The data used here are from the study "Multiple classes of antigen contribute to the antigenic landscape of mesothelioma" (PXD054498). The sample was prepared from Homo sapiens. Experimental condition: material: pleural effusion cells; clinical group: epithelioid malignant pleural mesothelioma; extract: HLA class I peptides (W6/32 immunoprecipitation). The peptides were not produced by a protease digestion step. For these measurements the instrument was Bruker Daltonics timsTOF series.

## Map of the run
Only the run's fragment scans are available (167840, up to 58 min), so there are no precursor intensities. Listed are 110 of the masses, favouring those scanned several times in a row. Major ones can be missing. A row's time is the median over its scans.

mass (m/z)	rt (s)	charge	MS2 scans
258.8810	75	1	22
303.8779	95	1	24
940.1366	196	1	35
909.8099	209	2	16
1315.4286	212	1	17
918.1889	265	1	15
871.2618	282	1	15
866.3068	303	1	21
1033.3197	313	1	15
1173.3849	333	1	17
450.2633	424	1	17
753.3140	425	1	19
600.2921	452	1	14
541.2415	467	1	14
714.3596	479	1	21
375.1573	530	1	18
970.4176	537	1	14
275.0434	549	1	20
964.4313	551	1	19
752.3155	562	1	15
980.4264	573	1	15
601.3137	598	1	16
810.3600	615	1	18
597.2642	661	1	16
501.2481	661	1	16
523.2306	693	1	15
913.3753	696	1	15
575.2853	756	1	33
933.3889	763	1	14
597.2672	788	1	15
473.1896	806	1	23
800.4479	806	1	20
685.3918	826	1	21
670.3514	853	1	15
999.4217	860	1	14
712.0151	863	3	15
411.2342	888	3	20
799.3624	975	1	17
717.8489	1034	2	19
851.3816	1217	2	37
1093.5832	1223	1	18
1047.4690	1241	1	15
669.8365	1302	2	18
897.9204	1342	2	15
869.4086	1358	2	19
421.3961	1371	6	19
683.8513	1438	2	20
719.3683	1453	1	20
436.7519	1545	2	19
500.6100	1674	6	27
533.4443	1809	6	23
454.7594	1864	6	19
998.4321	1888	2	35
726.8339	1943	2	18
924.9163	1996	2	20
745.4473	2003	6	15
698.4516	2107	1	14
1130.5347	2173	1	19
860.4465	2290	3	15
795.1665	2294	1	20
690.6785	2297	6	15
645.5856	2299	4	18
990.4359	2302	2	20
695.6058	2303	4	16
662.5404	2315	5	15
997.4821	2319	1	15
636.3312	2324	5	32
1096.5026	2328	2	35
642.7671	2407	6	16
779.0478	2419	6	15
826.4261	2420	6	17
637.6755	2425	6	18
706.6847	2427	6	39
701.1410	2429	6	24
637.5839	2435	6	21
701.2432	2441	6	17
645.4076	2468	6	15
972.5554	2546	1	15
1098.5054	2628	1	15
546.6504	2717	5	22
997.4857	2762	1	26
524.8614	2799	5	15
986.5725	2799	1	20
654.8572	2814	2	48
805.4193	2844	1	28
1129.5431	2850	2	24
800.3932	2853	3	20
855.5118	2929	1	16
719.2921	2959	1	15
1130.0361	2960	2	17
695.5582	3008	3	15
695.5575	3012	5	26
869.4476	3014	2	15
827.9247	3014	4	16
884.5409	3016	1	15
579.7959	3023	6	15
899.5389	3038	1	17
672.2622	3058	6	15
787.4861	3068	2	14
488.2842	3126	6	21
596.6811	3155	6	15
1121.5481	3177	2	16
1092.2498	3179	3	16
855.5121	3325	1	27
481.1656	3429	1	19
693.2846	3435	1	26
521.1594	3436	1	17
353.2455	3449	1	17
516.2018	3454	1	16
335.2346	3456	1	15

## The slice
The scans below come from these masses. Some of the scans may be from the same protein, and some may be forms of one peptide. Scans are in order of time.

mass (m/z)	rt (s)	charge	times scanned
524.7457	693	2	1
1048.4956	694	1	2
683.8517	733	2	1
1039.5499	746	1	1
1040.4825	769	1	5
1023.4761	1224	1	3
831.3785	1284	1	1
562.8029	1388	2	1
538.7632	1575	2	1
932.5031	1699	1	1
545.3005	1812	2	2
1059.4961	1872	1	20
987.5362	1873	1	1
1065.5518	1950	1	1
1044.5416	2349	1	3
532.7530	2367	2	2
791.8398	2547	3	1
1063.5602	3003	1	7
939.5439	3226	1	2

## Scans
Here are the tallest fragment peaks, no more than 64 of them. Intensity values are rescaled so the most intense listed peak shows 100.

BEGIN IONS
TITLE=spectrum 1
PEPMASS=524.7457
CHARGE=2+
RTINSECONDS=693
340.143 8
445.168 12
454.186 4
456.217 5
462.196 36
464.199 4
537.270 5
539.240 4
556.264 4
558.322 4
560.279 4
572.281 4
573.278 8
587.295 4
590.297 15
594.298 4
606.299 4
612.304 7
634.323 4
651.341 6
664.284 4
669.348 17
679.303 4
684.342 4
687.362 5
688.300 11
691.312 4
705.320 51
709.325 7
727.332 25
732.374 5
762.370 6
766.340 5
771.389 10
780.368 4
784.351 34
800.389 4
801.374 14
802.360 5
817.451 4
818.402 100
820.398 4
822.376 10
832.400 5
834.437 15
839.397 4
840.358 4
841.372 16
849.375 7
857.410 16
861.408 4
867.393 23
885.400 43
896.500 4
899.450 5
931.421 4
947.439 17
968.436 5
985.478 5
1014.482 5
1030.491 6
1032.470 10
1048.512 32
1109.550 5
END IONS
Fragment assignments:
445.168	y4-NH3
462.196	y4
572.281	y5-H2O
573.278	y5-NH3
587.295	b5
590.297	y5
684.342	b6
688.300	y6-NH3
705.320	y6
771.389	b7
800.389	y7-H2O
801.374	y7-NH3
818.402	y7
899.450	b8
947.439	y8
ID: TEIDKPSQM
Confidence: very strong
From: Fibronectin (FN1, P02751)

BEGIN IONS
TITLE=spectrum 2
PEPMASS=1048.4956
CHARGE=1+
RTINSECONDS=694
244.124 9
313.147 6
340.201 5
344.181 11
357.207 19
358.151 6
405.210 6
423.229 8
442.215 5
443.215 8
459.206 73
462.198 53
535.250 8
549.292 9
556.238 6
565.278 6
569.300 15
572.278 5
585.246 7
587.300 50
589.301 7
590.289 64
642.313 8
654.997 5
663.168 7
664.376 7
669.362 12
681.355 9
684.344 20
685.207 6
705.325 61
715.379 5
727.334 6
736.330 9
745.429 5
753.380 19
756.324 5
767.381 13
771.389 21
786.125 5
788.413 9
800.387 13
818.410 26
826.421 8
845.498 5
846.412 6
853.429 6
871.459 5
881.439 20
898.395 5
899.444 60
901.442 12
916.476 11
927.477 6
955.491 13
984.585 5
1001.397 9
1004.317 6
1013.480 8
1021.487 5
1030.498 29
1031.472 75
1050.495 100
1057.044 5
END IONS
Same neutral mass as scan 1, in a different charge state and at about the same time. Shared peaks include that scan's b5, b6, b7, b8, y4, y5, y6 and y7.
Fragment assignments:
244.124	internal DK
313.147	internal PSQ
344.181	b3
357.207	internal IDK
459.206	b4
462.198	y4
569.300	b5-H2O
572.278	y5-H2O
587.300	b5
590.289	y5
684.344	b6
705.325	y6
753.380	b7-H2O
771.389	b7
800.387	y7-H2O
818.410	y7
871.459	a8
881.439	b8-H2O
899.444	b8
1030.498	precursor-H2O
1031.472	precursor-NH3
ID: TEIDKPSQM
Confidence: very strong
From: Fibronectin (FN1, P02751)

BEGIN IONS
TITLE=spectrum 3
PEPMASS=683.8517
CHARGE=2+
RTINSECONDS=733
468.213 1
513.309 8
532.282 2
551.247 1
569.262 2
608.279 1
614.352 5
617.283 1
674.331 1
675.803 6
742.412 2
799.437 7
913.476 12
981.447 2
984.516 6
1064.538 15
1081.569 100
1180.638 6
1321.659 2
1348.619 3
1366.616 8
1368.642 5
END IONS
Fragment assignments:
468.213	internal PANGQ
513.309	y4
532.282	y10-H2O(2+)
551.247	b6-NH3
569.262	internal PANGQT
614.352	y5
742.412	y6
799.437	y7
913.476	y8
984.516	y9
1064.538	b11
1081.569	y10
1180.638	y11
ID: DAVPANGQTPIQR
Confidence: very strong
From: Fibronectin (FN1, P02751)

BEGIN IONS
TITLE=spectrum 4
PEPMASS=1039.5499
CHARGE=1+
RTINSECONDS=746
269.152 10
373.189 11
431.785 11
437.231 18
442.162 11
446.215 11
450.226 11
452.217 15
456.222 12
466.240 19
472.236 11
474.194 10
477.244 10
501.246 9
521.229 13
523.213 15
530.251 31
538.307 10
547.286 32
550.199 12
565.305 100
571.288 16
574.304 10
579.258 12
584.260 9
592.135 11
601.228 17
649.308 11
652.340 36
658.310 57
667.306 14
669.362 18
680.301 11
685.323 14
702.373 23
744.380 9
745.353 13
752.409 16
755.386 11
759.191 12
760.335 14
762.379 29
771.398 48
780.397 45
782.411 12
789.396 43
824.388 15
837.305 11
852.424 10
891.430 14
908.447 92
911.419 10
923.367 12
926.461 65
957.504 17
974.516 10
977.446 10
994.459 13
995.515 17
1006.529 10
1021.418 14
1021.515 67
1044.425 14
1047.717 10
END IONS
Fragment assignments:
452.217	internal HSQV
466.240	b4
547.286	b5-H2O
565.305	b5
574.304	y5
652.340	b6
702.373	y6
752.409	a7
762.379	b7-H2O
771.398	y7-H2O
780.397	b7
789.396	y7
891.430	b8-NH3
908.447	b8
926.461	y8
1021.515	precursor-H2O
ID: IHSQVSQQL
Confidence: very strong
From: Toll-like receptor 9 (TLR9, Q9NR96)

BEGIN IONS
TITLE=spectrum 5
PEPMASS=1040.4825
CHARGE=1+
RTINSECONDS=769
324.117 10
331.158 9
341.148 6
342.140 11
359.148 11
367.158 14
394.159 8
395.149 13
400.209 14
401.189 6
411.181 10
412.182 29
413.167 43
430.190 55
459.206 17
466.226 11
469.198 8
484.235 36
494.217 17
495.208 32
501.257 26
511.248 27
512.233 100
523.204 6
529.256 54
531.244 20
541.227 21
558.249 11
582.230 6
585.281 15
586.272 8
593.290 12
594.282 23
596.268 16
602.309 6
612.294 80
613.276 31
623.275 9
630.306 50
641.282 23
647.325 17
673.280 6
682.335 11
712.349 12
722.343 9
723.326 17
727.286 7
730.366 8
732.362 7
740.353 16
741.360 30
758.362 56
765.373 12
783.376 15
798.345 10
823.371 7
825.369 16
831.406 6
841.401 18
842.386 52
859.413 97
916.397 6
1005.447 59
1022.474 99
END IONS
Fragment assignments:
331.158	a3
359.148	b3
411.181	y3
412.182	b4-H2O
413.167	b4-NH3
430.190	b4
494.217	y4-H2O
495.208	y4-NH3
501.257	a5
511.248	b5-H2O
512.233	y4
529.256	b5
593.290	y5-H2O
594.282	y5-NH3
602.309	a6
612.294	b6-H2O
613.276	b6-NH3
630.306	b6
682.335	y6
730.366	a7
740.353	b7-H2O
758.362	b7
765.373	y7-H2O
783.376	y7
831.406	a8
841.401	b8-H2O
842.386	b8-NH3
859.413	b8
1022.474	precursor-H2O
ID: QETAVTQTY
Confidence: very strong
From: Fibronectin (FN1, P02751)

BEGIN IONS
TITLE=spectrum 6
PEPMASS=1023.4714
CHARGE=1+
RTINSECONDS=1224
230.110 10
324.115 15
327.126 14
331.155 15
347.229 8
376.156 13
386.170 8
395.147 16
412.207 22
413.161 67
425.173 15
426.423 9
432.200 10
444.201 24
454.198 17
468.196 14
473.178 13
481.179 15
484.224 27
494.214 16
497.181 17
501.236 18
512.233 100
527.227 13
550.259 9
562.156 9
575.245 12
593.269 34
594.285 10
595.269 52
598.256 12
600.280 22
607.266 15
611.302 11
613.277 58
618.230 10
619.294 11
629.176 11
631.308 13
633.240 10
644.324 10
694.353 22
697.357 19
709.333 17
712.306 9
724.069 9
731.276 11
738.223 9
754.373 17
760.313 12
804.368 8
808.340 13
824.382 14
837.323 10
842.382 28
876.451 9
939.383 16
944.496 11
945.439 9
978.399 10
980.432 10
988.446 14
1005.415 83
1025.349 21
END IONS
Fragment assignments:
331.155	internal TQT
395.147	b4-H2O
413.161	b4
494.214	b5-H2O
512.233	b5
594.285	y5-NH3
595.269	b6-H2O
611.302	y5
613.277	b6
824.382	b8-H2O
842.382	b8
ID: [Gln->pyro-Glu]-QETAVTQTY
Confidence: strong
From: Fibronectin (FN1, P02751)

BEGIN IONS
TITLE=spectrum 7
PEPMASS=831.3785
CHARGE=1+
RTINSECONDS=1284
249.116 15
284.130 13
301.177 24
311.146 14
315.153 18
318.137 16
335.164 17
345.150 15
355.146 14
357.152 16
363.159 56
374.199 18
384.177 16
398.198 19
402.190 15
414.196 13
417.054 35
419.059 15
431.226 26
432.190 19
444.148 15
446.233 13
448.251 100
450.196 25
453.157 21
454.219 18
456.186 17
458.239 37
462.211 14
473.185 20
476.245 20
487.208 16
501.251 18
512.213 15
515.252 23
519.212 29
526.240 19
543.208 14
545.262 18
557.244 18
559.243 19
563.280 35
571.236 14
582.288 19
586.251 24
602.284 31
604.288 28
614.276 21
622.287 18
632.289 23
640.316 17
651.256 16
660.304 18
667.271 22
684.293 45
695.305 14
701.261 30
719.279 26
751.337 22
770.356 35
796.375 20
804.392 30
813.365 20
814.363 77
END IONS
Fragment assignments:
335.164	a3
363.159	b3
448.251	a4
458.239	b4-H2O
476.245	b4
545.262	b5-H2O
563.280	b5
667.271	y6-NH3
684.293	y6
813.365	precursor-H2O
814.363	precursor-NH3
ID: FQSLSYS
Confidence: moderate
Also possible: FTGGISSY (very weak)

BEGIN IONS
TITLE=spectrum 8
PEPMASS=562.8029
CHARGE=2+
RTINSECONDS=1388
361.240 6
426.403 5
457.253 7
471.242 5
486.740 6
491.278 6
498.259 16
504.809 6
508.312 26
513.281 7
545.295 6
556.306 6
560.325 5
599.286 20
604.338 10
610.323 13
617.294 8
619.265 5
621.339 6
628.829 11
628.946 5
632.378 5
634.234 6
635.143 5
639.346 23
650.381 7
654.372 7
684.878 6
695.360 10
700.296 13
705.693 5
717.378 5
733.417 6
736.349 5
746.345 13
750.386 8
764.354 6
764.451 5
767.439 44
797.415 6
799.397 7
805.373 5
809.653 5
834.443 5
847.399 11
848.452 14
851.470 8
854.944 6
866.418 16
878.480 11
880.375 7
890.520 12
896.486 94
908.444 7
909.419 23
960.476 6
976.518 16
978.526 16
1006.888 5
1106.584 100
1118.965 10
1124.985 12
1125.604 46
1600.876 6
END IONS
Fragment assignments:
361.240	y3
491.278	y4-NH3
508.312	y4
599.286	b5-H2O
617.294	b5
621.339	y5-H2O
639.346	y5
746.345	b6-H2O
764.354	b6
767.439	y6
847.399	b7-H2O
878.480	y7-H2O
896.486	y7
960.476	b8-H2O
ID: EVEKMFTLK
Confidence: very strong
From: Vacuolar protein sorting-associated protein 33A (VPS33A, Q96AX1)

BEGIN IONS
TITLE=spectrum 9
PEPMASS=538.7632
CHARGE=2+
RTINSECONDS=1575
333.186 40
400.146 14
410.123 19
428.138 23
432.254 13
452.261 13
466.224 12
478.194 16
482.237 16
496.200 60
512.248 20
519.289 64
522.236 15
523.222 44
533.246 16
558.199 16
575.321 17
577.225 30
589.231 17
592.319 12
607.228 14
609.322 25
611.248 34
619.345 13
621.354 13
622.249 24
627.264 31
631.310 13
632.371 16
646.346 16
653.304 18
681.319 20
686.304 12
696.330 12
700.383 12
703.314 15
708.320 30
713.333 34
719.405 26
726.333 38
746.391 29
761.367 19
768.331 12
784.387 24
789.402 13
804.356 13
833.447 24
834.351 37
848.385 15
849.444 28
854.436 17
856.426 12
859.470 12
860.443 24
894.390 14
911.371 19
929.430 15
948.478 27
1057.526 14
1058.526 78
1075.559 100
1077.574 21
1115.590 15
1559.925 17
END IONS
Fragment assignments:
333.186	y2
428.138	b4-NH3
432.254	y3
466.224	y8-NH3(2+)
519.289	y4
627.264	b6-H2O
632.371	y5
719.405	y6
726.333	b7-H2O
833.447	y7
854.436	b8-H2O
948.478	y8
ID: QDNSISVKW
Confidence: strong
From: Fibronectin (FN1, P02751)

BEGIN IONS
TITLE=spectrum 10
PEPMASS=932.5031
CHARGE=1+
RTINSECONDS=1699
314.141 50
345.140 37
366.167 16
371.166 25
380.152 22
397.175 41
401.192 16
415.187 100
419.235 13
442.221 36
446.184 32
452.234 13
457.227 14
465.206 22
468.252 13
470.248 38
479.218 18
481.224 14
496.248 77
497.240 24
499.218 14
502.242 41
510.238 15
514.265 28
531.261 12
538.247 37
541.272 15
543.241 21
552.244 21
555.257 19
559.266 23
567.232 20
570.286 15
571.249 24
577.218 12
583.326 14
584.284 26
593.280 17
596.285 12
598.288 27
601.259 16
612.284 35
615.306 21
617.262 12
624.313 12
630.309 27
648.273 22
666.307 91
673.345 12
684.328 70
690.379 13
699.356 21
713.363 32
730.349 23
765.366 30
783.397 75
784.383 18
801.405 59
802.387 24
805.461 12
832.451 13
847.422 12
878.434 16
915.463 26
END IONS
Fragment assignments:
314.141	b3
397.175	b4-H2O
415.187	b4
419.235	y4
496.248	b5-H2O
497.240	b5-NH3
514.265	b5
598.288	b6-NH3
615.306	b6
684.328	b7-H2O
690.379	y7
783.397	b8-H2O
784.383	b8-NH3
801.405	b8
915.463	precursor-NH3
ID: NQATVTSVL
Confidence: very strong
From: Gem-associated protein 2 (GEMIN2, O14893)

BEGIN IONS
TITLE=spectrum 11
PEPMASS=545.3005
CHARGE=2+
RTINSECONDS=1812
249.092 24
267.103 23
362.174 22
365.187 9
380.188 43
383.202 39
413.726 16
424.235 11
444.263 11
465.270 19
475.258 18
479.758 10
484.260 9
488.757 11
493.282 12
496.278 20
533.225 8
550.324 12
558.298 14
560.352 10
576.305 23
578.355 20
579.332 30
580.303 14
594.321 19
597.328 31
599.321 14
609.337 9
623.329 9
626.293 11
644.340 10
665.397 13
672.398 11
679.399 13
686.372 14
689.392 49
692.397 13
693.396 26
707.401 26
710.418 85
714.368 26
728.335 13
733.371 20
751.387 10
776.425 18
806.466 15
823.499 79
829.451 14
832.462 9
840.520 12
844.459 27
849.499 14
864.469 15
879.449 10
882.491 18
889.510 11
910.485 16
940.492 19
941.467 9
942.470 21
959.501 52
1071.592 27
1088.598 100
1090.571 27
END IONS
Fragment assignments:
249.092	b2-H2O
267.103	b2
362.174	b3-H2O
365.187	y3-H2O
380.188	b3
383.202	y3
413.726	b7-H2O(2+)
475.258	b4-H2O
479.758	b8(2+)
493.282	b4
496.278	y4
576.305	b5-H2O
579.332	y5-H2O
580.303	y5-NH3
594.321	b5
597.328	y5
679.399	a6
689.392	b6-H2O
692.397	y6-H2O
693.396	y6-NH3
707.401	b6
710.418	y6
806.466	y7-NH3
823.499	y7
844.459	b7
940.492	b8-H2O
941.467	b8-NH3
ID: EHILTLHNL
Confidence: very strong
From: Vacuolar protein sorting-associated protein 33A (VPS33A, Q96AX1)
Looks chimeric with: DSIERLPVY [z=2] - b6 714.368, y6 776.425, y7 889.510, b8 910.485

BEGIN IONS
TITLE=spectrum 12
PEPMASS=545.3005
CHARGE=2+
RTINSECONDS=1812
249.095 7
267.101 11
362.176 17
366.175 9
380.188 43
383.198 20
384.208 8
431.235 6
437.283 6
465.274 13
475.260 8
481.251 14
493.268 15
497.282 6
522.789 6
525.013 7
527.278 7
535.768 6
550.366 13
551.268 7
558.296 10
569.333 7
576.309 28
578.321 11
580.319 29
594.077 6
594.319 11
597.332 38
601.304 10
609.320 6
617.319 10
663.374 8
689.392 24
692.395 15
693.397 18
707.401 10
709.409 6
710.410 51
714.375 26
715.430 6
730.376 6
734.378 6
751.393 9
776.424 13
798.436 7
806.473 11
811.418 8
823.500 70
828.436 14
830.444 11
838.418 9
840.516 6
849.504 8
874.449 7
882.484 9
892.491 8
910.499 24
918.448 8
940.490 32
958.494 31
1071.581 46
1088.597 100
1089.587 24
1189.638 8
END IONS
The same precursor as scan 11 and at about the same time. The peaks in common include that scan's b2, b3, b5, b6, y3, y5, y6 and y7.
Fragment assignments:
249.095	b2-H2O
267.101	b2
362.176	b3-H2O
366.175	y3-NH3
380.188	b3
383.198	y3
384.208	y3+i
465.274	a4
475.260	b4-H2O
493.268	b4
576.309	b5-H2O
594.319	b5
597.332	y5
689.392	b6-H2O
692.395	y6-H2O
693.397	y6-NH3
707.401	b6
710.410	y6
806.473	y7-NH3
823.500	y7
940.490	b8-H2O
958.494	b8
1089.587	precursor
ID: EHILTLHNL
Confidence: very strong
From: Vacuolar protein sorting-associated protein 33A (VPS33A, Q96AX1)
Looks chimeric with: DSIERLPVY [z=2] - b6 714.375, y6 776.424, b7 811.418, b8 910.499

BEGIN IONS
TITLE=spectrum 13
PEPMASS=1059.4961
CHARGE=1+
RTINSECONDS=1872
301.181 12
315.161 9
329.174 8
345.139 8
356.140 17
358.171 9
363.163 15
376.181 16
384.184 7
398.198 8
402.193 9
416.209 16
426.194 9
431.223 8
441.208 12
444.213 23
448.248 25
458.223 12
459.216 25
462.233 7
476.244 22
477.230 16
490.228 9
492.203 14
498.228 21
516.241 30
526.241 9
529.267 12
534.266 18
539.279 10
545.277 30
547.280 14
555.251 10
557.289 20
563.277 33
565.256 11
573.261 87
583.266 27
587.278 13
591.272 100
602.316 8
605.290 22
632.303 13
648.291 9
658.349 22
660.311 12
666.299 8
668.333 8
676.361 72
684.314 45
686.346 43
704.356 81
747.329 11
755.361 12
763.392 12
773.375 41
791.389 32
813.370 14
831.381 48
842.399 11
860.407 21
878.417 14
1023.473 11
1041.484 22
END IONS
Fragment assignments:
315.161	internal GGIS
329.174	internal TGGI
356.140	y3
363.163	internal FTGG
376.181	b3
477.230	b4
516.241	b5-H2O
526.241	y5
563.277	a6
565.256	y6-H2O
573.261	b6-H2O
583.266	y6
591.272	b6
666.299	y7-H2O
676.361	a7
684.314	y7
686.346	b7-H2O
704.356	b7
763.392	a8
773.375	b8-H2O
791.389	b8
813.370	y8-H2O
831.381	y8
860.407	b9-H2O
878.417	b9
1041.484	precursor-H2O
ID: EVFTGGISSY
Confidence: very strong
From: Terminal nucleotidyltransferase 4A (TENT4A, Q5XG87)

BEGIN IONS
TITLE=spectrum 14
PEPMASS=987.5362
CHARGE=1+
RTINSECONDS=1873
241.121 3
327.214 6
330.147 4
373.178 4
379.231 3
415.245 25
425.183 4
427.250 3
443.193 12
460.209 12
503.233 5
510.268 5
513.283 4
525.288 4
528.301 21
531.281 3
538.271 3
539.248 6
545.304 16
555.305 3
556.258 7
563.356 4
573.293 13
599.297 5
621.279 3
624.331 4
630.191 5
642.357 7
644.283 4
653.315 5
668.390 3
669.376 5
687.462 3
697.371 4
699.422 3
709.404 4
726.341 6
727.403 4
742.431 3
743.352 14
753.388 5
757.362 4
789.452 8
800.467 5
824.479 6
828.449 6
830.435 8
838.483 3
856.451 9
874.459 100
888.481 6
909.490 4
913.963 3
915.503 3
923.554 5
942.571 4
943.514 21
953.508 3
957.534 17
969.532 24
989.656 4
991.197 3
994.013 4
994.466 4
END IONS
Fragment assignments:
373.178	b3
415.245	y4
460.209	b4
545.304	a5
556.258	b5-NH3
573.293	b5
653.315	b6-NH3
828.449	a8
856.451	b8
969.532	precursor-H2O
ID: TRDSLPVSL
Confidence: strong
From: Terminal nucleotidyltransferase 4A (TENT4A, Q5XG87)

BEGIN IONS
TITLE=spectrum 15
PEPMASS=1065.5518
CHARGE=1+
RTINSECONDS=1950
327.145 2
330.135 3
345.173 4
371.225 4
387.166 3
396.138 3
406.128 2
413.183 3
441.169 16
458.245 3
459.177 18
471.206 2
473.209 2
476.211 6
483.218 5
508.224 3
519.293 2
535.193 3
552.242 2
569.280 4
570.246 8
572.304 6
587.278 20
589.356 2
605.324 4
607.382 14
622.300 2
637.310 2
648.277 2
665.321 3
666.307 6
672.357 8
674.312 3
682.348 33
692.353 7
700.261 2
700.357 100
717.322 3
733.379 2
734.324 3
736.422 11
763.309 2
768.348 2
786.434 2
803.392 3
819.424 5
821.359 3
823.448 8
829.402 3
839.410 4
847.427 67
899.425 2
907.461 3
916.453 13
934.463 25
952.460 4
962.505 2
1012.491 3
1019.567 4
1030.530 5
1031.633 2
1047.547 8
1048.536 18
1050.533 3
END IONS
Fragment assignments:
330.135	b3
345.173	internal SEK
371.225	internal EKI
441.169	b4-H2O
459.177	b4
569.280	b5-H2O
570.246	b5-NH3
587.278	b5
589.356	y5-H2O
607.382	y5
672.357	a6
682.348	b6-H2O
700.357	b6
736.422	y6
819.424	a7
823.448	y7
829.402	b7-H2O
847.427	b7
916.453	b8-H2O
934.463	b8
1047.547	precursor-H2O
1048.536	precursor-NH3
ID: NQSEKIFSL
Confidence: very strong
From: Zinc finger protein 426 (ZNF426, Q9BUY5)

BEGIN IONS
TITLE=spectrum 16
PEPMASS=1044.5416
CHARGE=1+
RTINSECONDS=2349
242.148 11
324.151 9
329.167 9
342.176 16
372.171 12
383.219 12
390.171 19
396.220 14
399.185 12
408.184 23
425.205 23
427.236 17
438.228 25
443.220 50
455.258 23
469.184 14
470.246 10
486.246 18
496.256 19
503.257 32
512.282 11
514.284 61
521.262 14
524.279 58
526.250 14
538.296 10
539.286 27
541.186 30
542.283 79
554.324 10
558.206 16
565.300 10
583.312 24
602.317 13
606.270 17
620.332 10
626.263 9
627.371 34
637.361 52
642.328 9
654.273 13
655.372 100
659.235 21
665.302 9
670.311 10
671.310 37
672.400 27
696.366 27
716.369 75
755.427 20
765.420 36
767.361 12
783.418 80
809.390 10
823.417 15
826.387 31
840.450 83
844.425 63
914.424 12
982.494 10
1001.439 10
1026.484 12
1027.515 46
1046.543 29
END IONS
Fragment assignments:
242.148	internal LQ
342.176	internal VQGG
390.171	y3
425.205	b5-H2O
443.220	b5
503.257	y4
524.279	b6-H2O
542.283	b6
602.317	y5
627.371	a7
637.361	b7-H2O
642.328	y6-NH3
655.372	b7
716.369	y7
755.427	a8
765.420	b8-H2O
783.418	b8
823.417	b9-NH3
840.450	b9
844.425	y8
1027.515	precursor-NH3
ID: TVQGGVLQGW
Confidence: very strong
From: Zinc finger protein 426 (ZNF426, Q9BUY5)

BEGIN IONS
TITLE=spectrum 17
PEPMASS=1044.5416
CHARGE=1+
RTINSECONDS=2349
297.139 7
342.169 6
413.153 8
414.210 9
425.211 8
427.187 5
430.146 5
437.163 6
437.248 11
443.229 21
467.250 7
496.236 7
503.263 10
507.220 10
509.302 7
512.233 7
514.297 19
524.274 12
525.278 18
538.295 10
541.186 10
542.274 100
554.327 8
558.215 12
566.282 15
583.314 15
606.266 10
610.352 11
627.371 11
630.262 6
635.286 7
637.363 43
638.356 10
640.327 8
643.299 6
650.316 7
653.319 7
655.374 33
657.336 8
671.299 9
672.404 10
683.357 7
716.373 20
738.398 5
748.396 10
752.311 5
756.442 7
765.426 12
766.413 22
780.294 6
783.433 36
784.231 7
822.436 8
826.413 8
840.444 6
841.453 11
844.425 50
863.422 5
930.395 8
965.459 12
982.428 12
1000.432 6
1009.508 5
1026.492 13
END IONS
Same precursor as scan 16 and at about the same time. The peaks in common include that scan's b5, b6, b7, b8, b9, y4, y7 and y8.
Fragment assignments:
425.211	b5-H2O
443.229	b5
503.263	y4
514.297	a6
524.274	b6-H2O
525.278	b6-NH3
542.274	b6
627.371	a7
637.363	b7-H2O
638.356	b7-NH3
655.374	b7
716.373	y7
765.426	b8-H2O
766.413	b8-NH3
783.433	b8
822.436	b9-H2O
840.444	b9
844.425	y8
ID: TVQGGVLQGW
Confidence: very strong
From: Zinc finger protein 426 (ZNF426, Q9BUY5)

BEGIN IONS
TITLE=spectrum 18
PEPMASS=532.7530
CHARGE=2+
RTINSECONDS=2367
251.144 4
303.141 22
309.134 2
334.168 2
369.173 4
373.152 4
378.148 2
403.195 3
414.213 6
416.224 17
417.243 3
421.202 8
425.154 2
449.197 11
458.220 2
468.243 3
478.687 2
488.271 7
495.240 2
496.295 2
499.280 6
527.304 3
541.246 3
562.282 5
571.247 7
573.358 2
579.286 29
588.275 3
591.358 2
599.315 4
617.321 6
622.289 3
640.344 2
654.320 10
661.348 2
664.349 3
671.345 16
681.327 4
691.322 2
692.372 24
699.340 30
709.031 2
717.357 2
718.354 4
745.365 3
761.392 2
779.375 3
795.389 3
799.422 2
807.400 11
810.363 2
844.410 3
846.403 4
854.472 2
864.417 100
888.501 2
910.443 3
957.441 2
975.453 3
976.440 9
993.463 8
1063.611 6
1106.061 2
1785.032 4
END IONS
Fragment assignments:
251.144	internal LH
303.141	y2
414.213	internal YLH
416.224	y3
449.197	internal GDLY
579.286	y4
692.372	y5
807.400	y6
846.403	y7-H2O
864.417	y7
975.453	y8-H2O
993.463	y8
ID: AEGDLYLHF
Confidence: very strong
From: Toll-like receptor 9 (TLR9, Q9NR96)

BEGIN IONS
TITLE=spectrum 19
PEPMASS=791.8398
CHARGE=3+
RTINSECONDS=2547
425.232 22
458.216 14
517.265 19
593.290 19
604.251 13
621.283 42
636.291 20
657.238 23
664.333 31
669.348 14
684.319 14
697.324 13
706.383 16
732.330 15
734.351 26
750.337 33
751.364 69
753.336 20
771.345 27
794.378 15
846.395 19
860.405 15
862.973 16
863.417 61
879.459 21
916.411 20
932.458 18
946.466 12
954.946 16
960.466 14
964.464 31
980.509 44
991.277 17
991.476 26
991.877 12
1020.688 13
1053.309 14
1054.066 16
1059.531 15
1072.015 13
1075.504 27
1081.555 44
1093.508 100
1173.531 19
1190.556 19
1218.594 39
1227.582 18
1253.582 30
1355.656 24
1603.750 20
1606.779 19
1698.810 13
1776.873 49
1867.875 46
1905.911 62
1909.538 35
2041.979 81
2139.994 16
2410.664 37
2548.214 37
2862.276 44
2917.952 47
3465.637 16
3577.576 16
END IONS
Fragment assignments: no assignments
ID: not identified

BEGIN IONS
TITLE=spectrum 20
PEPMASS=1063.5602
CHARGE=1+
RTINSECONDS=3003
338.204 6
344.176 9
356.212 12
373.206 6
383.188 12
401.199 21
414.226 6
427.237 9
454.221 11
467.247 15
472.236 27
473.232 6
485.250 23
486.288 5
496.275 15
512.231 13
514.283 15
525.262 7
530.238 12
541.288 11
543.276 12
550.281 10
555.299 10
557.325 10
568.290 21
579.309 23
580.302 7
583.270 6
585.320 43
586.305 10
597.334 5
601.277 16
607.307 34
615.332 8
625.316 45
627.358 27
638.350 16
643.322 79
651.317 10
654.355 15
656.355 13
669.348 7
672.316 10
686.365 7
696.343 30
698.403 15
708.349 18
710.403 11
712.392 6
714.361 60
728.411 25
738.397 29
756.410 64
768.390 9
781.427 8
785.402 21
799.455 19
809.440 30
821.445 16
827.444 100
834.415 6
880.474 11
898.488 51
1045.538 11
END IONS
Fragment assignments:
344.176	internal IET
356.212	b3
401.199	internal IETG
485.250	b4
568.290	b5-H2O
579.309	y6
586.305	b5
615.332	a6
625.316	b6-H2O
643.322	b6
708.349	y7
728.411	a7
738.397	b7-H2O
756.410	b7
799.455	a8
809.440	b8-H2O
821.445	y8
827.444	b8
880.474	b9-H2O
898.488	b9
1045.538	precursor-H2O
ID: EIIETGLAAF
Confidence: very strong
From: Condensin-2 complex subunit D3 (NCAPD3, P42695)

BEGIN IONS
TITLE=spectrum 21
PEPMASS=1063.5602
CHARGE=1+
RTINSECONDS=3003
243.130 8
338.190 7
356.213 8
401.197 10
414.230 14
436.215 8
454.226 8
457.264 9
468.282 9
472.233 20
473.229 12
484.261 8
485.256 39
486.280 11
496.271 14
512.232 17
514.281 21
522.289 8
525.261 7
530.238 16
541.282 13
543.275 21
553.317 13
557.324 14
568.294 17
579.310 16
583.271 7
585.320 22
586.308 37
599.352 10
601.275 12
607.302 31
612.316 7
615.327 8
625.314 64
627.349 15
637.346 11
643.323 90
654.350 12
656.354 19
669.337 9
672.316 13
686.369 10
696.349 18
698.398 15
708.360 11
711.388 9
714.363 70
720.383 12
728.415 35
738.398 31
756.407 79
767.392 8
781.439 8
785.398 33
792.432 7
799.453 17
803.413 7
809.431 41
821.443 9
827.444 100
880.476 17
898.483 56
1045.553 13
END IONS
Same precursor as scan 20 and at about the same time. Recurring here: scan 20's b5, b6, b7, b8, b9, y6, y7 and y8.
Fragment assignments:
243.130	b2
356.213	b3
401.197	internal IETG
457.264	a4
485.256	b4
568.294	b5-H2O
579.310	y6
586.308	b5
615.327	a6
625.314	b6-H2O
643.323	b6
708.360	y7
728.415	a7
738.398	b7-H2O
756.407	b7
799.453	a8
803.413	y8-H2O
809.431	b8-H2O
821.443	y8
827.444	b8
880.476	b9-H2O
898.483	b9
1045.553	precursor-H2O
ID: EIIETGLAAF
Confidence: very strong
From: Condensin-2 complex subunit D3 (NCAPD3, P42695)

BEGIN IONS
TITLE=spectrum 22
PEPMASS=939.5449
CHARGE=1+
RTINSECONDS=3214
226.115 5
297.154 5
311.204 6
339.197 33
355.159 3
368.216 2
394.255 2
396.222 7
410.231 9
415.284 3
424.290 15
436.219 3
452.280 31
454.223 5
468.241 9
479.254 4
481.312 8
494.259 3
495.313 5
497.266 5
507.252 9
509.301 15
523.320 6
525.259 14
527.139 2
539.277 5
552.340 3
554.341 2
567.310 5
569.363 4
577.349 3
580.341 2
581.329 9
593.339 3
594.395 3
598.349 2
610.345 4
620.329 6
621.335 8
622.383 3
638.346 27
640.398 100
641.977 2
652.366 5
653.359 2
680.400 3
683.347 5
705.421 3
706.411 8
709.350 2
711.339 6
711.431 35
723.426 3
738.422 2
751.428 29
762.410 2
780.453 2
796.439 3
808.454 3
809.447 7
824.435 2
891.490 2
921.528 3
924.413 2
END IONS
Fragment assignments:
226.115	internal APG
297.154	internal APGA
339.197	internal PGAL
415.284	y4
436.219	b5-H2O
452.280	internal PGALL
454.223	b5
497.266	a6
507.252	b6-H2O
509.301	internal PGALLG
525.259	b6
610.345	a7
620.329	b7-H2O
638.346	b7
640.398	y7
711.431	y8
723.426	a8
751.428	b8
780.453	a9
808.454	b9
921.528	precursor-H2O
ID: EVAPGALLGL
Confidence: very strong
From: Toll-like receptor 9 (TLR9, Q9NR96)

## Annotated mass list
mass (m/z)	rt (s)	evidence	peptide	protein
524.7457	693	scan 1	TEIDKPSQM	FN1
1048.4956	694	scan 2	TEIDKPSQM	FN1
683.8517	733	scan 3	DAVPANGQTPIQR	FN1
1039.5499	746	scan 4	IHSQVSQQL	TLR9
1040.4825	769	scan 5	QETAVTQTY	FN1
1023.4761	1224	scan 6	[Gln->pyro-Glu]-QETAVTQTY	FN1
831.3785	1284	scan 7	FQSLSYS (uncertain)	-
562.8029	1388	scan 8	EVEKMFTLK	VPS33A
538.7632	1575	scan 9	QDNSISVKW	FN1
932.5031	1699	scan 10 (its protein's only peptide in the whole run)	NQATVTSVL	GEMIN2 (rests on one peptide)
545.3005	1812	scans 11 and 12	EHILTLHNL	VPS33A
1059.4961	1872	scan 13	EVFTGGISSY	TENT4A
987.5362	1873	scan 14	TRDSLPVSL	TENT4A
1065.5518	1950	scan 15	NQSEKIFSL	ZNF426
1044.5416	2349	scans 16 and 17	TVQGGVLQGW	ZNF426
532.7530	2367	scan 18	AEGDLYLHF	TLR9
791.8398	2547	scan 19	no label	-
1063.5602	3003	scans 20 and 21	EIIETGLAAF	NCAPD3
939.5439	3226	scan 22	EVAPGALLGL	TLR9

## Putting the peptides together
- Scans 1, 2, 3, 5, 6 and 9: 4 peptides of Fibronectin (FN1, P02751). These scans cover residues 343-351, 1631-1639, 1645-1653 and 1938-1950 of its 2477 residues.
- Scans 4, 18 and 22: 3 peptides of Toll-like receptor 9 (TLR9, Q9NR96). These scans cover residues 189-198, 587-595 and 615-623 of its 1032 residues.
- Scans 8, 11 and 12: 2 peptides of Vacuolar protein sorting-associated protein 33A (VPS33A, Q96AX1). These scans cover residues 59-67 and 439-447 of its 596 residues.
- Scans 13 and 14: 2 peptides of Terminal nucleotidyltransferase 4A (TENT4A, Q5XG87). These scans cover residues 395-404 and 782-790 of its 792 residues.
- Scans 15, 16 and 17: 2 peptides of Zinc finger protein 426 (ZNF426, Q9BUY5). These scans cover residues 101-110 and 200-208 of its 554 residues.